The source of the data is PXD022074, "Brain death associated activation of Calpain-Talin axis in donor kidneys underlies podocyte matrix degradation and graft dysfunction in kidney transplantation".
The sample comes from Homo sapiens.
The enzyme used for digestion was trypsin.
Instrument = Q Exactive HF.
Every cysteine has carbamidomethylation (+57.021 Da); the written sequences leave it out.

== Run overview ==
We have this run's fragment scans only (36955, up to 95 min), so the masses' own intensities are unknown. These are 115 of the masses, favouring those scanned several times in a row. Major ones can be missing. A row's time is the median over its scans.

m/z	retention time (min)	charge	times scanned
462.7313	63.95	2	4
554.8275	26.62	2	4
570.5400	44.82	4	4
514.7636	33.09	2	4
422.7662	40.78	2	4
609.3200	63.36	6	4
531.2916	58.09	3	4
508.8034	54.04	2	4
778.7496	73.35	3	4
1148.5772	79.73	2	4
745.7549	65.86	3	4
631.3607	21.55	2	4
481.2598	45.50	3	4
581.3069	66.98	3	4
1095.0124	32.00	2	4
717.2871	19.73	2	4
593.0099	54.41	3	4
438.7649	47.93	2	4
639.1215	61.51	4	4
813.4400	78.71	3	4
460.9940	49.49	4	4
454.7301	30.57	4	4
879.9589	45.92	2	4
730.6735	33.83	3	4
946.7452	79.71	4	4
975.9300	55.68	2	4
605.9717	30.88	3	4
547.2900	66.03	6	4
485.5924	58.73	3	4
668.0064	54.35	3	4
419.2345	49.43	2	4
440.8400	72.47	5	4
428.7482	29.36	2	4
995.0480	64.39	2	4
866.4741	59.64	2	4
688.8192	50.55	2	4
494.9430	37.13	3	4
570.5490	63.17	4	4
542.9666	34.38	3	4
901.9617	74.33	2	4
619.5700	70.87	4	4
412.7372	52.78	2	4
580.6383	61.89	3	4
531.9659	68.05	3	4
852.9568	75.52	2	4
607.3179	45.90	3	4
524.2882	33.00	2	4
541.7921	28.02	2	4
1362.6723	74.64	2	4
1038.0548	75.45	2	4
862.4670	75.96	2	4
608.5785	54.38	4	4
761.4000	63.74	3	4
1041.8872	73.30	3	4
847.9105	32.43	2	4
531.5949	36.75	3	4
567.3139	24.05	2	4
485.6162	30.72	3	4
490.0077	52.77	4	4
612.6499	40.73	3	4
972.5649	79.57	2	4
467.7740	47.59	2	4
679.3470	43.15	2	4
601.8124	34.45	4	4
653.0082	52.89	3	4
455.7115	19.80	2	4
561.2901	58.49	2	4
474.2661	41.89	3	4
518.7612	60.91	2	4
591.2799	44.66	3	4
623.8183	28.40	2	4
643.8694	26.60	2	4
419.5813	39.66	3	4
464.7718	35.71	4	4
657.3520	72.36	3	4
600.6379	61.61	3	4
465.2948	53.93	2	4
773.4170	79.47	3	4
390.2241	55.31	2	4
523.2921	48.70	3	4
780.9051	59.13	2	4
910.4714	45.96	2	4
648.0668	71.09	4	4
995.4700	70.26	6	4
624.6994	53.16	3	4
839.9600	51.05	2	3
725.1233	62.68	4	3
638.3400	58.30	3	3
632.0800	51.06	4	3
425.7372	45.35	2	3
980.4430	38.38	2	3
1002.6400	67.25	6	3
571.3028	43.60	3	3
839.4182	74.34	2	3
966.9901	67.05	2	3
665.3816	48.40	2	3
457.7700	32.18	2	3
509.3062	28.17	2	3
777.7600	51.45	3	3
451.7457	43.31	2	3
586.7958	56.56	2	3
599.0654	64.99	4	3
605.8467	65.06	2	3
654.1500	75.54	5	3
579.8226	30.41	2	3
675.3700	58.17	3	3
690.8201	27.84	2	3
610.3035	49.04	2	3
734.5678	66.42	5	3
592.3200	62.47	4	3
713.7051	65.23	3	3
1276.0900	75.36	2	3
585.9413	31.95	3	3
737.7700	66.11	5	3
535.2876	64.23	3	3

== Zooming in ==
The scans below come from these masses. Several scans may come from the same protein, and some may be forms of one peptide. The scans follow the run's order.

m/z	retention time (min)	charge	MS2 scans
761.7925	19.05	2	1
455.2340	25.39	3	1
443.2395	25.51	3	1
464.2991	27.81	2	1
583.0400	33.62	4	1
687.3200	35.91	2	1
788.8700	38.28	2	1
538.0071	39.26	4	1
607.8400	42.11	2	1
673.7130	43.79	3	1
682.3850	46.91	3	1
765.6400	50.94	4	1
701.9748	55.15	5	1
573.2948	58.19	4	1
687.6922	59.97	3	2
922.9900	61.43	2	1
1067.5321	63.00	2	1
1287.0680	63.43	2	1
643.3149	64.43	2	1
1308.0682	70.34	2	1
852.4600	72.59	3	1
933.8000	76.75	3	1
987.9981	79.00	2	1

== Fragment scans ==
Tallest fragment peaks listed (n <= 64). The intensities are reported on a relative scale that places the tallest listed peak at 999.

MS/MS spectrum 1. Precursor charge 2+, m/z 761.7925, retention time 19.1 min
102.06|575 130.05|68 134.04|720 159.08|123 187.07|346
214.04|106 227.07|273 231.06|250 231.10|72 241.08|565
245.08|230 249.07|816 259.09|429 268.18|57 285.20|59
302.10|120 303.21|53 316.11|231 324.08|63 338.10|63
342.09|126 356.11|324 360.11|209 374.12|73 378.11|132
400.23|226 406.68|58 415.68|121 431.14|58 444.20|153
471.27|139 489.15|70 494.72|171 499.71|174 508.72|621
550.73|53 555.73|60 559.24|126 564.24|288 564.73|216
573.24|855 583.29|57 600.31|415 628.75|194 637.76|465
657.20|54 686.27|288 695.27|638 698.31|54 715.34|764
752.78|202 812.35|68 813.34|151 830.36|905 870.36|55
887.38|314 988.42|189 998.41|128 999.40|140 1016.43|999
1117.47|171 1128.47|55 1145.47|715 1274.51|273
Likeliest peptide: KRDAEDDGEEEDD
Certainty: 99%
Fragment assignments:
imm(E) 102.06
y1 134.04
DA-CO internal 159.08
DA internal 187.07
ED-H2O internal 227.07
y2-H2O 231.06
EE-CO internal 231.10
EE-H2O internal 241.08
ED internal 245.08
y2 249.07
EE internal 259.09
b2-NH3 268.18
b2 285.20
DGE internal 302.10
DAE internal 316.11
EED-H2O internal 356.11
y3-H2O 360.11
EED internal 374.12
y3 378.11
b3 400.23
b7-H2O(2+) 406.68
b7(2+) 415.68
DAED internal 431.14
b8(2+) 444.20
b4 471.27
y4-H2O 489.15
b9-H2O(2+) 499.71
b9(2+) 508.72
b10-H2O(2+) 564.24
b10-NH3(2+) 564.73
b10(2+) 573.24
b5-NH3 583.29
b5 600.31
b11-H2O(2+) 628.75
b11(2+) 637.76
b12-H2O(2+) 686.27
b12(2+) 695.27
b6-NH3 698.31
b6 715.34
precursor-H2O(2+) 752.78
b7-H2O 812.35
b7-NH3 813.34
b7 830.36
b8-NH3 870.36
b8 887.38
b9-H2O 998.41
b9-NH3 999.40
b9 1016.43
b10 1145.47
b11 1274.51

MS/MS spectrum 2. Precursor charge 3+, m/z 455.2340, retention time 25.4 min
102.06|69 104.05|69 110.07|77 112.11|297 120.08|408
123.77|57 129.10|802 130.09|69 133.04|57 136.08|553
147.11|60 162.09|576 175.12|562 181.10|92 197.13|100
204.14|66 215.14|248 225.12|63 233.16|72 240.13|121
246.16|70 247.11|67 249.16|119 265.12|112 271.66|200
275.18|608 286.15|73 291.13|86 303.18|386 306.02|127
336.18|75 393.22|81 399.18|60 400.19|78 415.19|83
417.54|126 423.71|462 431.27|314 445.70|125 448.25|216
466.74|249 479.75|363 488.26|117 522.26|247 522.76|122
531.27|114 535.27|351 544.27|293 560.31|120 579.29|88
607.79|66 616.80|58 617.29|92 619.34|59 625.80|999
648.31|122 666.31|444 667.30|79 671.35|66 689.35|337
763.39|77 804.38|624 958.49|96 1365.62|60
Likeliest peptide: no peptide assigned

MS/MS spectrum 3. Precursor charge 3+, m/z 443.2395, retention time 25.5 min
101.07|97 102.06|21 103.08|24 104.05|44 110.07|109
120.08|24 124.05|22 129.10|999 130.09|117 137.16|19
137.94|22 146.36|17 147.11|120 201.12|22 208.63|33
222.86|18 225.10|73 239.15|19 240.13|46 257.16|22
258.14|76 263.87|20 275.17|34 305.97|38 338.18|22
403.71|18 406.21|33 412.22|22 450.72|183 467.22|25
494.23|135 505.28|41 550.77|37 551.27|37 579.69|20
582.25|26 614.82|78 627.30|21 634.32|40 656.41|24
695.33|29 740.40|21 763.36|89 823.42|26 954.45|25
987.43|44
Likeliest peptide: VKLSHEEVMQK
Certainty: 99%
Fragment assignments:
imm(Q) 101.07
imm(E) 102.06
imm(M) 104.05
imm(H) 110.07
y1-H2O 129.10
y1-NH3 130.09
y1 147.11
y2-H2O 257.16
y2-NH3 258.14
y2 275.17
LSH internal 338.18
b7-NH3(2+) 403.71
y3 406.21
b7(2+) 412.22
y7(2+) 450.72
LSHE internal 467.22
y8(2+) 494.23
y4 505.28
y9(2+) 550.77
y9(2+) 13C 551.27
y10(2+) 614.82
y5 634.32
y6 763.36
b7 823.42

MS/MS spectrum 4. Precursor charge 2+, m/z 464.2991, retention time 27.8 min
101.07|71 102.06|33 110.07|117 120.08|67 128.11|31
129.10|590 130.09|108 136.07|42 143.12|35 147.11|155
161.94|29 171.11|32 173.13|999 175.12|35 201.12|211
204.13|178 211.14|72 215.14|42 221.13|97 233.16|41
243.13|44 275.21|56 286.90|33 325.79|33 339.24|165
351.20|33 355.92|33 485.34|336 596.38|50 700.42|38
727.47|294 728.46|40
Likeliest peptide: TVIEPLKK
Certainty: 75%
Fragment assignments:
imm(E) 102.06
y1-H2O 129.10
y1-NH3 130.09
y1 147.11
a2 173.13
b2 201.12
PL internal 211.14
IE-CO internal 215.14
IE internal 243.13
y2 275.21
PLK internal 339.24
y4 485.34
y5-H2O 596.38
y6 727.47

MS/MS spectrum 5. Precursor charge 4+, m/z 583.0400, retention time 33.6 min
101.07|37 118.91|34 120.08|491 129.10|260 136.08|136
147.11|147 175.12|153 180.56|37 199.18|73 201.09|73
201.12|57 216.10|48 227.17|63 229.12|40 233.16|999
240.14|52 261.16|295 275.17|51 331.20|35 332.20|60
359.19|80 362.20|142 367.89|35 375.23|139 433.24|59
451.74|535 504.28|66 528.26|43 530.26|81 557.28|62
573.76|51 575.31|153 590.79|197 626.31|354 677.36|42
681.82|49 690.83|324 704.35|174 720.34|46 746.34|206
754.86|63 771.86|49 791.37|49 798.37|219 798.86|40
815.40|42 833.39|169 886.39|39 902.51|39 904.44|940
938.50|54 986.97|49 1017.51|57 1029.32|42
Likeliest peptide: VEKYTISQEAYDQRQDTVR
Certainty: 99%
Fragment assignments:
imm(Q) 101.07
imm(Y) 136.08
y1 175.12
a2 201.12
b2 229.12
b6-NH3(2+) 359.19
y3 375.23
y7(2+) 451.74
y9(2+) 590.79
y10(2+) 626.31
y11-H2O(2+) 681.82
y11(2+) 690.83
y12-NH3(2+) 746.34
y12(2+) 754.86
y13(2+) 798.37
y16(2+) 986.97
y8 1017.51
Likely interfering peptide: FIAEEAAASGAK/2 at m/z 582.80, with y1 147.11, b2 261.16, y3 275.17, b3 332.20, y4 362.20, y5 433.24, y6 504.28, y7 575.31, y10 904.44

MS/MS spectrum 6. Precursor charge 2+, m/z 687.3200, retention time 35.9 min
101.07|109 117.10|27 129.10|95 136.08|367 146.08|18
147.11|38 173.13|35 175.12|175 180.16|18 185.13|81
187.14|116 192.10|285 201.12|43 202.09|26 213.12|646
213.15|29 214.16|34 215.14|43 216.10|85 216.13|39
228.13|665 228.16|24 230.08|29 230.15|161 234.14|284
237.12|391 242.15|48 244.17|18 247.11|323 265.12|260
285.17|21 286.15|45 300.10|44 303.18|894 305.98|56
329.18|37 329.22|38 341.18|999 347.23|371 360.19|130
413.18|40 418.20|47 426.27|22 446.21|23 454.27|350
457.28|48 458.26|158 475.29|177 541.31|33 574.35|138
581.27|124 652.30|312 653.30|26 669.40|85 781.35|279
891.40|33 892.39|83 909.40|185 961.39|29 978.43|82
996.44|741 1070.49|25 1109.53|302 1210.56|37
Likeliest peptide: YTISQEAYDQR
Certainty: 99%
Fragment assignments:
imm(Q) 101.07
imm(Y) 136.08
IS-CO internal 173.13
y1 175.12
TI-CO internal 187.14
IS internal 201.12
TI internal 215.14
SQ internal 216.10
a2 237.12
b2-H2O 247.11
b2 265.12
y2-H2O 285.17
y2-NH3 286.15
y2 303.18
ISQ internal 329.18
b3-H2O 360.19
y3 418.20
y7-H2O(2+) 446.21
y4 581.27
y5 652.30
y6 781.35
y7-H2O 891.40
y7-NH3 892.39
y7 909.40
y8-H2O 978.43
y8 996.44
y9 1109.53
y10 1210.56

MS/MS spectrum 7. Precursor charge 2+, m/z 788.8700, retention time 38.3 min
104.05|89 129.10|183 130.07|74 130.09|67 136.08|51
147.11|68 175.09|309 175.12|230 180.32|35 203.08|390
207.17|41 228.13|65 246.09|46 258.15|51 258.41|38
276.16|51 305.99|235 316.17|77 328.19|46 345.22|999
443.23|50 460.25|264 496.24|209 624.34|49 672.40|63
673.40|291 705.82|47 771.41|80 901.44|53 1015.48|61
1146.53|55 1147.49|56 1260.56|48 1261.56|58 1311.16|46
Likeliest peptide: MALNMNNYKGYEK selected as M+1
Certainty: 98%
Fragment assignments:
imm(M) 104.05
y1-H2O 129.10
y1-NH3 130.09
imm(Y) 136.08
y1 147.11
a2 175.09
b2 203.08
y2-H2O 258.15
y2 276.16
b3 316.17
y4 496.24
y5 624.34
y7 901.44
y8 1015.48
y9 1146.53
y10 1260.56
y10 13C 1261.56

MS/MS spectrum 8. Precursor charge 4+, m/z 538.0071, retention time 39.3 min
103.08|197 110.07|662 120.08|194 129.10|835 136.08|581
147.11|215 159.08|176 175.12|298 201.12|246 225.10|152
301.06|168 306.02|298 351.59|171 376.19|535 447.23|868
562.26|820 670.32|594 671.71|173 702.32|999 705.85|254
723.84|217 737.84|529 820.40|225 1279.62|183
Likeliest peptide: WREEQM(+15.99)ERLEALDANSR
Certainty: 90%
Fragment assignments:
y1 175.12
y3 376.19
y4 447.23
y5 562.26
b10(2+) 702.32
b11(2+) 737.84

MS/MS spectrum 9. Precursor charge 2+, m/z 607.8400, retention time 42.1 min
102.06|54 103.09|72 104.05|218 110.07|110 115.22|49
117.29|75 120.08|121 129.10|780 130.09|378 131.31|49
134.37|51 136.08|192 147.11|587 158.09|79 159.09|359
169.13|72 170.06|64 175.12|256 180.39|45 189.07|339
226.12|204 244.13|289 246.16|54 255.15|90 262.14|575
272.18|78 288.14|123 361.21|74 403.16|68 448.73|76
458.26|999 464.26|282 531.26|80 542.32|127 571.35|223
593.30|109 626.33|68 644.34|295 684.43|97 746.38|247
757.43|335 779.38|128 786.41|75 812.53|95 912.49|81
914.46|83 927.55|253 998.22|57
Likeliest peptide: MGVDKIIPVDK
Certainty: 90%
Fragment assignments:
imm(M) 104.05
y1-H2O 129.10
y1-NH3 130.09
y1 147.11
b2 189.07
y2-H2O 244.13
y2 262.14
b3 288.14
y3 361.21
b4 403.16
y4 458.26
b5 531.26
y10(2+) 542.32
y5 571.35
b6-H2O 626.33
b6 644.34
y6 684.43
b7 757.43
y7 812.53
y8 927.55

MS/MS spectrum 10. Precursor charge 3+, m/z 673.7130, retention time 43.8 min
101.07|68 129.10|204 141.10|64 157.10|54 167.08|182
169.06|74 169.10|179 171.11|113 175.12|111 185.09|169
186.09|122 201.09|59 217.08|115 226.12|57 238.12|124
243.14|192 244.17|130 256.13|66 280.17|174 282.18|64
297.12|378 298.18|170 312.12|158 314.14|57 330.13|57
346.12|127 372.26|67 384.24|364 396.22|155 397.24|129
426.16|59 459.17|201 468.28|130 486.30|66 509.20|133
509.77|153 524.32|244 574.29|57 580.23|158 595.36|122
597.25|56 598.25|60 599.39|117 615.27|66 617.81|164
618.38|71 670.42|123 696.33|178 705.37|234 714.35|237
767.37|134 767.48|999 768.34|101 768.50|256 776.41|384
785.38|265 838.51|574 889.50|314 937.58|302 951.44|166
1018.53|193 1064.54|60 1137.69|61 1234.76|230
Likeliest peptide: QGQETAVAPSLVAPALNKPK
Certainty: 99%
Fragment assignments:
a1 101.07
y1-H2O 129.10
AP-CO internal 141.10
PS-CO internal 157.10
PS-H2O internal 167.08
b2-NH3 169.06
AP internal 169.10
AV internal 171.11
PS internal 185.09
b2 186.09
APS-H2O internal 238.12
NK internal 243.14
y2 244.17
APS internal 256.13
PSL-H2O internal 280.17
PAL internal 282.18
b3-NH3 297.12
PSL internal 298.18
b3 314.14
y3 372.26
y7(2+) 384.24
PALN internal 396.22
PSLV internal 397.24
b4-NH3 426.16
PSLVA internal 468.28
y4 486.30
PALNK internal 524.32
b6-H2O 597.25
b6-NH3 598.25
y5 599.39
b6 615.27
y6 670.42
b7-H2O 696.33
b7 714.35
b8-H2O 767.37
y7 767.48
b8-NH3 768.34
b8 785.38
y8 838.51
y9 937.58
b10-H2O 951.44
b11-H2O 1064.54
y11 1137.69
y12 1234.76

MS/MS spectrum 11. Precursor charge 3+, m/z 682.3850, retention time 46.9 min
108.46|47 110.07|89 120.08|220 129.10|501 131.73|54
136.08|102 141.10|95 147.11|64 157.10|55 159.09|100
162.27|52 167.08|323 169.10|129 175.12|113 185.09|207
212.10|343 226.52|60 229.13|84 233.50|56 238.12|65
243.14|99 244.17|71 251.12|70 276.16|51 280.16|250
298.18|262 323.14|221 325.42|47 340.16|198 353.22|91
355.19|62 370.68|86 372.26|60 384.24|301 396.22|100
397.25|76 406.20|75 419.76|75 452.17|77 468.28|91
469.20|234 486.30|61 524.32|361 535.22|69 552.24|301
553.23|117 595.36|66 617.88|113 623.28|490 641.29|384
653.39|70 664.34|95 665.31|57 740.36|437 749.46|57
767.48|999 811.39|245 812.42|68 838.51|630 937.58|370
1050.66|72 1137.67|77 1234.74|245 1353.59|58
Against scan 10, the neutral mass is about 26.02 Da heavier. Recurring here: scan 10's y2, y3, y4, y7, y7(2+), y8, y9 and y12. Shifted by that mass: that scan's b2 to 212.10, b3 to 340.16, b6 to 641.29, b7 to 740.36, b8 to 811.39.
Likeliest peptide: (+26.02)-QGQETAVAPSLVAPALNKPK
Certainty: 90%
Fragment assignments:
y1-H2O 129.10
AP-CO internal 141.10
y1 147.11
PS-CO internal 157.10
PS-H2O internal 167.08
AP internal 169.10
PS internal 185.09
b2 212.10
NK internal 243.14
y2 244.17
PSL-H2O internal 280.16
PSL internal 298.18
b3-NH3 323.14
b3 340.16
APAL internal 353.22
y3 372.26
y7(2+) 384.24
PALN internal 396.22
PSLV internal 397.25
y8(2+) 419.76
b4-NH3 452.17
b4 469.20
y4 486.30
PALNK internal 524.32
b5-H2O 552.24
b5-NH3 553.23
y12(2+) 617.88
b6-H2O 623.28
b6 641.29
y13(2+) 653.39
b7 740.36
y7 767.48
b8 811.39
y8 838.51
y9 937.58
y10 1050.66
y12 1234.74

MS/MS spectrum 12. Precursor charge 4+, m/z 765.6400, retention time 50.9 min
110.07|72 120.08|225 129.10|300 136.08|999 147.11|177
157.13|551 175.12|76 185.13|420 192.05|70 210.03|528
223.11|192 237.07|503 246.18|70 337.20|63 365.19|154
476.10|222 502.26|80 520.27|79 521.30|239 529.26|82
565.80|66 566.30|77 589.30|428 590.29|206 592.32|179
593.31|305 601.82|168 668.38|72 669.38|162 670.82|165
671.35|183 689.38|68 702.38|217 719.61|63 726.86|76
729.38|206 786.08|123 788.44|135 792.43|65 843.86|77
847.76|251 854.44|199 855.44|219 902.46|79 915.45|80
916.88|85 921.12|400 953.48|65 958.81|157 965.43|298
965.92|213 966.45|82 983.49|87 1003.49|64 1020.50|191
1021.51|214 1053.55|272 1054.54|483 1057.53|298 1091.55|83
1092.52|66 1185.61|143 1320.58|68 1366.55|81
Likeliest peptide: ALLGYADNQCKLELQ(+0.98)GVKGGVDHAAAFGR
Certainty: 70%
Other candidates: ALLGYADN(+0.98)QCKLELQGVKGGVDHAAAFGR (prob. 10%); ALLGYADNQCKLELQGVKGGVDHAAAFGR selected as M+1 (prob. 5%)
Fragment assignments (first sequence):
imm(H) 110.07
imm(F) 120.08
imm(Y) 136.08
a2 157.13
y1 175.12
b2 185.13
y7(2+) 365.19
y11(2+) 529.26
y6 592.32
y12(2+) 593.31
y14(2+) 671.35
y27(4+) 719.61
y15-H2O(2+) 726.86
y7 729.38
y22(3+) 786.08
y16(2+) 792.43
b19-H2O(2+) 1021.51
y11 1057.53
y12 1185.61

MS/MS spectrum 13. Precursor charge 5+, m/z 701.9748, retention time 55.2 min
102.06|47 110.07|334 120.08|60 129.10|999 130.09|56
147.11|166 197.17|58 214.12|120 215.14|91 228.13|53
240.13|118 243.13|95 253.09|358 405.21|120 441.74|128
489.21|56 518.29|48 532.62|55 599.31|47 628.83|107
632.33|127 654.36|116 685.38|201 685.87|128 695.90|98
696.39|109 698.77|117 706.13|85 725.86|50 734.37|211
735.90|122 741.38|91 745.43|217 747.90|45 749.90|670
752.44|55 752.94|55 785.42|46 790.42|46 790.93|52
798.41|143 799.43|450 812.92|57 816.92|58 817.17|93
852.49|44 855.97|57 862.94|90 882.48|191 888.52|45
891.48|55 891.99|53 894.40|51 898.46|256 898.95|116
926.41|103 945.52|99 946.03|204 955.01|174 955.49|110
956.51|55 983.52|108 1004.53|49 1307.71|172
Likeliest peptide: KLELSDN(+0.98)IISGGLEVLAEKCPNLTYLNLSGNK selected as M+2
Certainty: 55%
Fragment assignments:
imm(E) 102.06
y1-H2O 129.10
y1-NH3 130.09
y1 147.11
y4 405.21
y5 518.29
y6 632.33
b14(2+) 735.90
y7 745.43
b15(2+) 785.42

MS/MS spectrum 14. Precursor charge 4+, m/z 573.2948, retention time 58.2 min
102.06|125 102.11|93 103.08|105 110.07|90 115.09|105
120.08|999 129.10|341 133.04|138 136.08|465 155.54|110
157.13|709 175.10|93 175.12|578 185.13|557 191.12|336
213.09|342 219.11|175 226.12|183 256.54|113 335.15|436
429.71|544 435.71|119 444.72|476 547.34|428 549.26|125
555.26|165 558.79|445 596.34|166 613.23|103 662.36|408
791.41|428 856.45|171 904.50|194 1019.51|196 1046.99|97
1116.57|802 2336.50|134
Likeliest peptide: IAFSCPQKELPDLEDLMKR
Certainty: 99%
Fragment assignments:
imm(E) 102.06
imm(F) 120.08
imm(C(cam)) 133.04
a2 157.13
y1 175.12
b2 185.13
AF-CO internal 191.12
PD internal 213.09
AF internal 219.11
PQ internal 226.12
y4 547.34
y9(2+) 558.79
PQKEL internal 596.34
y5 662.36
y6 791.41
y14(2+) 856.45
y7 904.50
y8 1019.51
y9 1116.57

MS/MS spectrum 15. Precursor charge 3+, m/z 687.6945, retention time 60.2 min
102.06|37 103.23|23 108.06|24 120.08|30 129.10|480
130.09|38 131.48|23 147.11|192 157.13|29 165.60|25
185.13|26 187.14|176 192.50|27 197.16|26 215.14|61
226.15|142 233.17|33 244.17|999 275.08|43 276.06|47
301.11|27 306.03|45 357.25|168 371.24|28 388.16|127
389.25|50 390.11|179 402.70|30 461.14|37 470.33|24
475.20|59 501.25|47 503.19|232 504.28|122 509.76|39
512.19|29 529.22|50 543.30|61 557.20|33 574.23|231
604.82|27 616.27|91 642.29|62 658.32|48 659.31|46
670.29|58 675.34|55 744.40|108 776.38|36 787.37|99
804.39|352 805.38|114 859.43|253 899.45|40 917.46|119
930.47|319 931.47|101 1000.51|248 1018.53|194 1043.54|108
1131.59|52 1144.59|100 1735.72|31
Likeliest peptide: KFLDGNELTLADCNLLPK
Certainty: 99%
Fragment assignments:
imm(E) 102.06
imm(F) 120.08
y1-H2O 129.10
y1-NH3 130.09
y1 147.11
LA-CO internal 157.13
LA internal 185.13
LT-CO internal 187.14
LT internal 215.14
y2-H2O 226.15
y2 244.17
CN internal 275.08
DC internal 276.06
GNE internal 301.11
y3 357.25
b3-H2O 371.24
CNL internal 388.16
b3 389.25
DCN internal 390.11
b7(2+) 402.70
ADCN internal 461.14
y4 470.33
b9-NH3(2+) 501.25
DCNL internal 503.19
b4 504.28
b9(2+) 509.76
b6-NH3 658.32
b6 675.34
y6 744.40
b7-NH3 787.37
b7 804.39
y7 859.43
b8-H2O 899.45
b8 917.46
y8 930.47
b9-H2O 1000.51
b9 1018.53
y9 1043.54
b10 1131.59
y10 1144.59

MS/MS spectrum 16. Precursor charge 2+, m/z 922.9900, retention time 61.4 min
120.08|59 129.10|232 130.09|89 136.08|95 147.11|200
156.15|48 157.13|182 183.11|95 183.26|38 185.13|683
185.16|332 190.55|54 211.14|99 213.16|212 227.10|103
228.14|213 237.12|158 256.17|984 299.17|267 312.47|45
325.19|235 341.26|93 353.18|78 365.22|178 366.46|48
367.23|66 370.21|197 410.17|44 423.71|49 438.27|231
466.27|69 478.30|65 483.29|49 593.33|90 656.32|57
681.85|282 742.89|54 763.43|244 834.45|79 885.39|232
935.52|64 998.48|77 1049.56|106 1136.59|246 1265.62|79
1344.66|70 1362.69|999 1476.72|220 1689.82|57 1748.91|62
Likeliest peptide: LAALNPESNTAGLDIFAK
Certainty: 99%
Fragment assignments:
imm(F) 120.08
y1-H2O 129.10
y1-NH3 130.09
y1 147.11
a2 157.13
b2 185.13
PE internal 227.10
LN internal 228.14
b3 256.17
ALN internal 299.17
LNP internal 325.19
y3 365.22
AALN internal 370.21
b5-NH3 466.27
y4 478.30
b5 483.29
y5 593.33
y13(2+) 681.85
y7 763.43
y9 935.52
y10 1049.56
y11 1136.59
y13-H2O 1344.66
y13 1362.69
y14 1476.72

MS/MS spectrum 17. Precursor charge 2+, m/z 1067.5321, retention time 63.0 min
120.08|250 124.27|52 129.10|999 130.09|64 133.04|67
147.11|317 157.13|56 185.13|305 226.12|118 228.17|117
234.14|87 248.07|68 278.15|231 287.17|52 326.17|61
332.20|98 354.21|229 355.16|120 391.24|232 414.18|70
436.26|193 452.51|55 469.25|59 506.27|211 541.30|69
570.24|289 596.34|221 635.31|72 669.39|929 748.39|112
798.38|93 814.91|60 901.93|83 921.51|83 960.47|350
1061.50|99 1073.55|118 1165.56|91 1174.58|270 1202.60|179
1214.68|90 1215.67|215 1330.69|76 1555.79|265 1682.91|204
Compared with scan 14, this peptide measures about 156.10 Da lighter. Recurring here: scan 14's b2. Shifted by that mass: scan 14's y4 to 391.24 (y3 here), y5 to 506.27 (y4 here), y6 to 635.31 (y5 here), y7 to 748.39 (y6 here), y9 to 960.47 (y8 here).
Likeliest peptide: IAFSCPQKELPDLEDLMK
Certainty: 99%
Fragment assignments:
imm(F) 120.08
y1-H2O 129.10
y1-NH3 130.09
imm(C(cam)) 133.04
y1 147.11
a2 157.13
b2 185.13
PQ internal 226.12
SC internal 248.07
y2 278.15
LPD internal 326.17
b3 332.20
PQK internal 354.21
y3 391.24
y4 506.27
PDLED internal 570.24
PQKEL internal 596.34
y5 635.31
y6 748.39
b14(2+) 814.91
y15(2+) 901.93
y8 960.47
b9 1061.50
y9 1073.55
b10 1174.58
y10 1202.60
y11 1330.69
y13 1555.79

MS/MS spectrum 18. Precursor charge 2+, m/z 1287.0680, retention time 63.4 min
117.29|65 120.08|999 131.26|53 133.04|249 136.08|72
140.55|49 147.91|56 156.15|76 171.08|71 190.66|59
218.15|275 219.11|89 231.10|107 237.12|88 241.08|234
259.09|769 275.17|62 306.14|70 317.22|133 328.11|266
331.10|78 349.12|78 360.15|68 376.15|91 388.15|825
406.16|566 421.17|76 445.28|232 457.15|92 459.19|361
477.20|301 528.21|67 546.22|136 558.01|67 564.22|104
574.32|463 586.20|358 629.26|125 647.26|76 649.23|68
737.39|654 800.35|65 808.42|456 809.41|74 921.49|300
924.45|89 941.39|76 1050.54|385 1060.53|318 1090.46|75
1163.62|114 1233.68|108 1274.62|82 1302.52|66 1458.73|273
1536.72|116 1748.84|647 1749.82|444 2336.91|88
Likeliest peptide: EEFASTCPDDEEIELAYEQVAK
Certainty: 99%
Fragment assignments:
imm(F) 120.08
imm(C(cam)) 133.04
imm(Y) 136.08
y2 218.15
FA internal 219.11
a2 231.10
b2-H2O 241.08
b2 259.09
FAS internal 306.14
y3 317.22
PDD internal 328.11
STC-H2O internal 331.10
STC internal 349.12
b3-H2O 388.15
b3 406.16
YEQ internal 421.17
y4 445.28
PDDE internal 457.15
b4-H2O 459.19
b4 477.20
b5-H2O 546.22
b5 564.22
y5 574.32
PDDEE internal 586.20
b6-H2O 647.26
y6 737.39
y7 808.42
y8 921.49
y9 1050.54
y10 1163.62
y13 1536.72
y15 1748.84

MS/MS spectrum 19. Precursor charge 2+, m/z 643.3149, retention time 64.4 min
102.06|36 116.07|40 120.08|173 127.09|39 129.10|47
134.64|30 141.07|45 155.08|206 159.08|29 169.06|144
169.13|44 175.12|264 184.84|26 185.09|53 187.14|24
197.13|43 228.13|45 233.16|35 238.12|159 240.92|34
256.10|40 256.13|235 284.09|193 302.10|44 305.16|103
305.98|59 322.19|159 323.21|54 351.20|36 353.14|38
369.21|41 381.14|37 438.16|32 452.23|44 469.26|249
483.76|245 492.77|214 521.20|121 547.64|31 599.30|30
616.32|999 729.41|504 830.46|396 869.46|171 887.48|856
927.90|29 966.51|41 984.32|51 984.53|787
Likeliest peptide: EGDPGTIFFFR
Certainty: 99%
Fragment assignments:
a1 102.06
imm(F) 120.08
PG-CO internal 127.09
PG internal 155.08
a2 159.08
b2-H2O 169.06
y1 175.12
PGT-H2O internal 238.12
PGT internal 256.13
b3-H2O 284.09
b3 302.10
y2-NH3 305.16
y2 322.19
PGTI internal 369.21
b4-H2O 381.14
b5-H2O 438.16
y3-NH3 452.23
y3 469.26
y8-H2O(2+) 483.76
y8(2+) 492.77
y4-NH3 599.30
y4 616.32
y5 729.41
y6 830.46
y7-H2O 869.46
y7 887.48
y8 984.53

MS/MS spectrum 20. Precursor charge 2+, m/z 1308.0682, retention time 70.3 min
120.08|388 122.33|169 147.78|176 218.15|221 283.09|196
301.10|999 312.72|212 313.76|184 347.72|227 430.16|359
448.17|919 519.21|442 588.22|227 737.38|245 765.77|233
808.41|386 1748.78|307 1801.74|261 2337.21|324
Likeliest peptide: (+42.01)-EEFASTCPDDEEIELAYEQVAK
Certainty: 40%
Fragment assignments:
imm(F) 120.08
y2 218.15
b2-H2O 283.09
b2 301.10
b3-H2O 430.16
b3 448.17
b4 519.21
b5-H2O 588.22
y6 737.38
y7 808.41

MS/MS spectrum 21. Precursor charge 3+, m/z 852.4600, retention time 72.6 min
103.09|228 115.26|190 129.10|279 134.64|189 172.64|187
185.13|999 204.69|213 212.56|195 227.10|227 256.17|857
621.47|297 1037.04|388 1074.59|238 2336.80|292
Likeliest peptide: LAALNPESN(+0.98)TAGLDIFAKFSAYIK
Certainty: 35%
Other candidates: LAALNPESNTAGLDIFAKFSAYIK selected as M+1 (prob. 20%)
Fragment assignments (first sequence):
y1-H2O 129.10
b2 185.13
PE internal 227.10
b3 256.17
y19(2+) 1037.04
y9 1074.59

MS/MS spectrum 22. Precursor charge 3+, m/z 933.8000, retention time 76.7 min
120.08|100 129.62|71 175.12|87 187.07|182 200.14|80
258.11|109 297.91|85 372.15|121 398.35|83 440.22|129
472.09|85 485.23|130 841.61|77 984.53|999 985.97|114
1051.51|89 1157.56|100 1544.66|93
Likeliest peptide: DAANILVMGVENSAKEGDPGTIFFFR selected as M+1
Certainty: 90%
Fragment assignments:
imm(F) 120.08
y1 175.12
b2 187.07
AK internal 200.14
b3 258.11
b4 372.15
b5 485.23
b10 984.53
y18(2+) 985.97
y19(2+) 1051.51

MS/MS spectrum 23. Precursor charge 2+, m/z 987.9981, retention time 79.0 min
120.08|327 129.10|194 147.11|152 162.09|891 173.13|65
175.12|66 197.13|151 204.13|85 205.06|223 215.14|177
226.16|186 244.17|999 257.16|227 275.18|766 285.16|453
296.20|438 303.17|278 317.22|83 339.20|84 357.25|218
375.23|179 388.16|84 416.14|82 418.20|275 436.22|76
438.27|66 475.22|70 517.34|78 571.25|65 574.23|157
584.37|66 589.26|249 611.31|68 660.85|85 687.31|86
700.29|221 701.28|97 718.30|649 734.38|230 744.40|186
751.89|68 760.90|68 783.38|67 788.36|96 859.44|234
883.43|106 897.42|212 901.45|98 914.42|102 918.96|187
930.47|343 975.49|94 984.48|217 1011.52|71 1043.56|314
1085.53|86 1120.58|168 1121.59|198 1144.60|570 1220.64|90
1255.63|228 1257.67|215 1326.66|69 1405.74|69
Relative to scan 15, this peptide measures about 86.08 Da lighter. Shared peaks include that scan's y1, y2, y3, y6, y7, y8, y9 and y10. Shifted by that mass: that scan's b3 to 303.17 (b2 here), b4 to 418.20 (b3 here), b6 to 589.26 (b5 here), b7 to 718.30 (b6 here).
Likeliest peptide: (+42.01)-FLDGNELTLADCNLLPK
Certainty: 75%
Fragment assignments:
imm(F) 120.08
y1-H2O 129.10
y1 147.11
a1 162.09
LT-H2O internal 197.13
LT internal 215.14
y2-H2O 226.16
y2 244.17
a2 275.18
b2-H2O 285.16
b2 303.17
y3 357.25
CNL internal 388.16
DGNE internal 416.14
b3 418.20
NLLP internal 438.27
b4 475.22
b5-H2O 571.25
y5 584.37
b5 589.26
b6-H2O 700.29
b6-NH3 701.28
b6 718.30
y6 744.40
y7 859.44
b8-H2O 914.42
y8 930.47
y9 1043.56
y10 1144.60
y11 1257.67

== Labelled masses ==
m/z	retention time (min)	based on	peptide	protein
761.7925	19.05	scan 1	KRDAEDDGEEEDD	ANP32E
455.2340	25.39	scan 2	unknown	-
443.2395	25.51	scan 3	VKLSHEEVMQK	RMND1
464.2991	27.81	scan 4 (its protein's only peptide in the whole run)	TVIEPLKK (uncertain)	BIN3, if the peptide is right (rests on one peptide)
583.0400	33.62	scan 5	VEKYTISQEAYDQRQDTVR	TBCB
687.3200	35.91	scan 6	YTISQEAYDQR	TBCB
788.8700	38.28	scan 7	MALNMNNYKGYEK selected as M+1	NEBL
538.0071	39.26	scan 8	WREEQM(+15.99)ERLEALDANSR	CLTA
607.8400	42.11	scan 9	MGVDKIIPVDK	MAPRE1
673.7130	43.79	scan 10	QGQETAVAPSLVAPALNKPK	MAPRE1
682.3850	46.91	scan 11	(+26.02)-QGQETAVAPSLVAPALNKPK	MAPRE1
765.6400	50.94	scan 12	ALLGYADNQCKLELQ(+0.98)GVKGGVDHAAAFGR (modification uncertain)	GLOD4
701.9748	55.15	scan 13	KLELSDN(+0.98)IISGGLEVLAEKCPNLTYLNLSGNK selected as M+2 (uncertain)	ANP32E, if the peptide is right
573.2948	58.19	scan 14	IAFSCPQKELPDLEDLMKR	GLOD4
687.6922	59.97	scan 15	KFLDGNELTLADCNLLPK	CLIC1
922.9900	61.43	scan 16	LAALNPESNTAGLDIFAK	CLIC1
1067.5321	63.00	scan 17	IAFSCPQKELPDLEDLMK	GLOD4
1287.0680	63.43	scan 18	EEFASTCPDDEEIELAYEQVAK	CLIC1
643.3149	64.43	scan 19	EGDPGTIFFFR	RMND1
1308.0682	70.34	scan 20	(+42.01)-EEFASTCPDDEEIELAYEQVAK (only a guess)	CLIC1, if the peptide is right
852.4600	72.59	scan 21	LAALNPESN(+0.98)TAGLDIFAKFSAYIK (only a guess)	CLIC1, if the peptide is right
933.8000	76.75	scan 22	DAANILVMGVENSAKEGDPGTIFFFR selected as M+1	RMND1
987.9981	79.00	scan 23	(+42.01)-FLDGNELTLADCNLLPK (uncertain)	CLIC1, if the peptide is right

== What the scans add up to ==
- Scans 3, 19 and 22: 3 peptides of Required for meiotic nuclear division protein 1 homolog (RMND1, Q9NWS8). These scans cover residues 205-230 and 342-352 of its 449 residues.
- Scans 5 and 6: 2 peptides of Tubulin-folding cofactor B (TBCB, Q99426). These scans cover residues 104-122 of its 244 residues.
- Scans 9, 10 and 11: 2 peptides of Microtubule-associated protein RP/EB family member 1 (MAPRE1, Q15691). These scans cover residues 85-95 and 131-150 of its 268 residues.
- Scans 12, 14 and 17: 3 peptides of Glyoxalase domain-containing protein 4 (GLOD4, Q9HC38). These scans cover residues 188-235 of its 313 residues.
- Scans 15, 16 and 18: 3 peptides of Chloride intracellular channel protein 1 (CLIC1, O00299). These scans cover residues 96-113, 166-183 and 217-238 of its 241 residues. Scans 20, 21 and 23 may belong here too.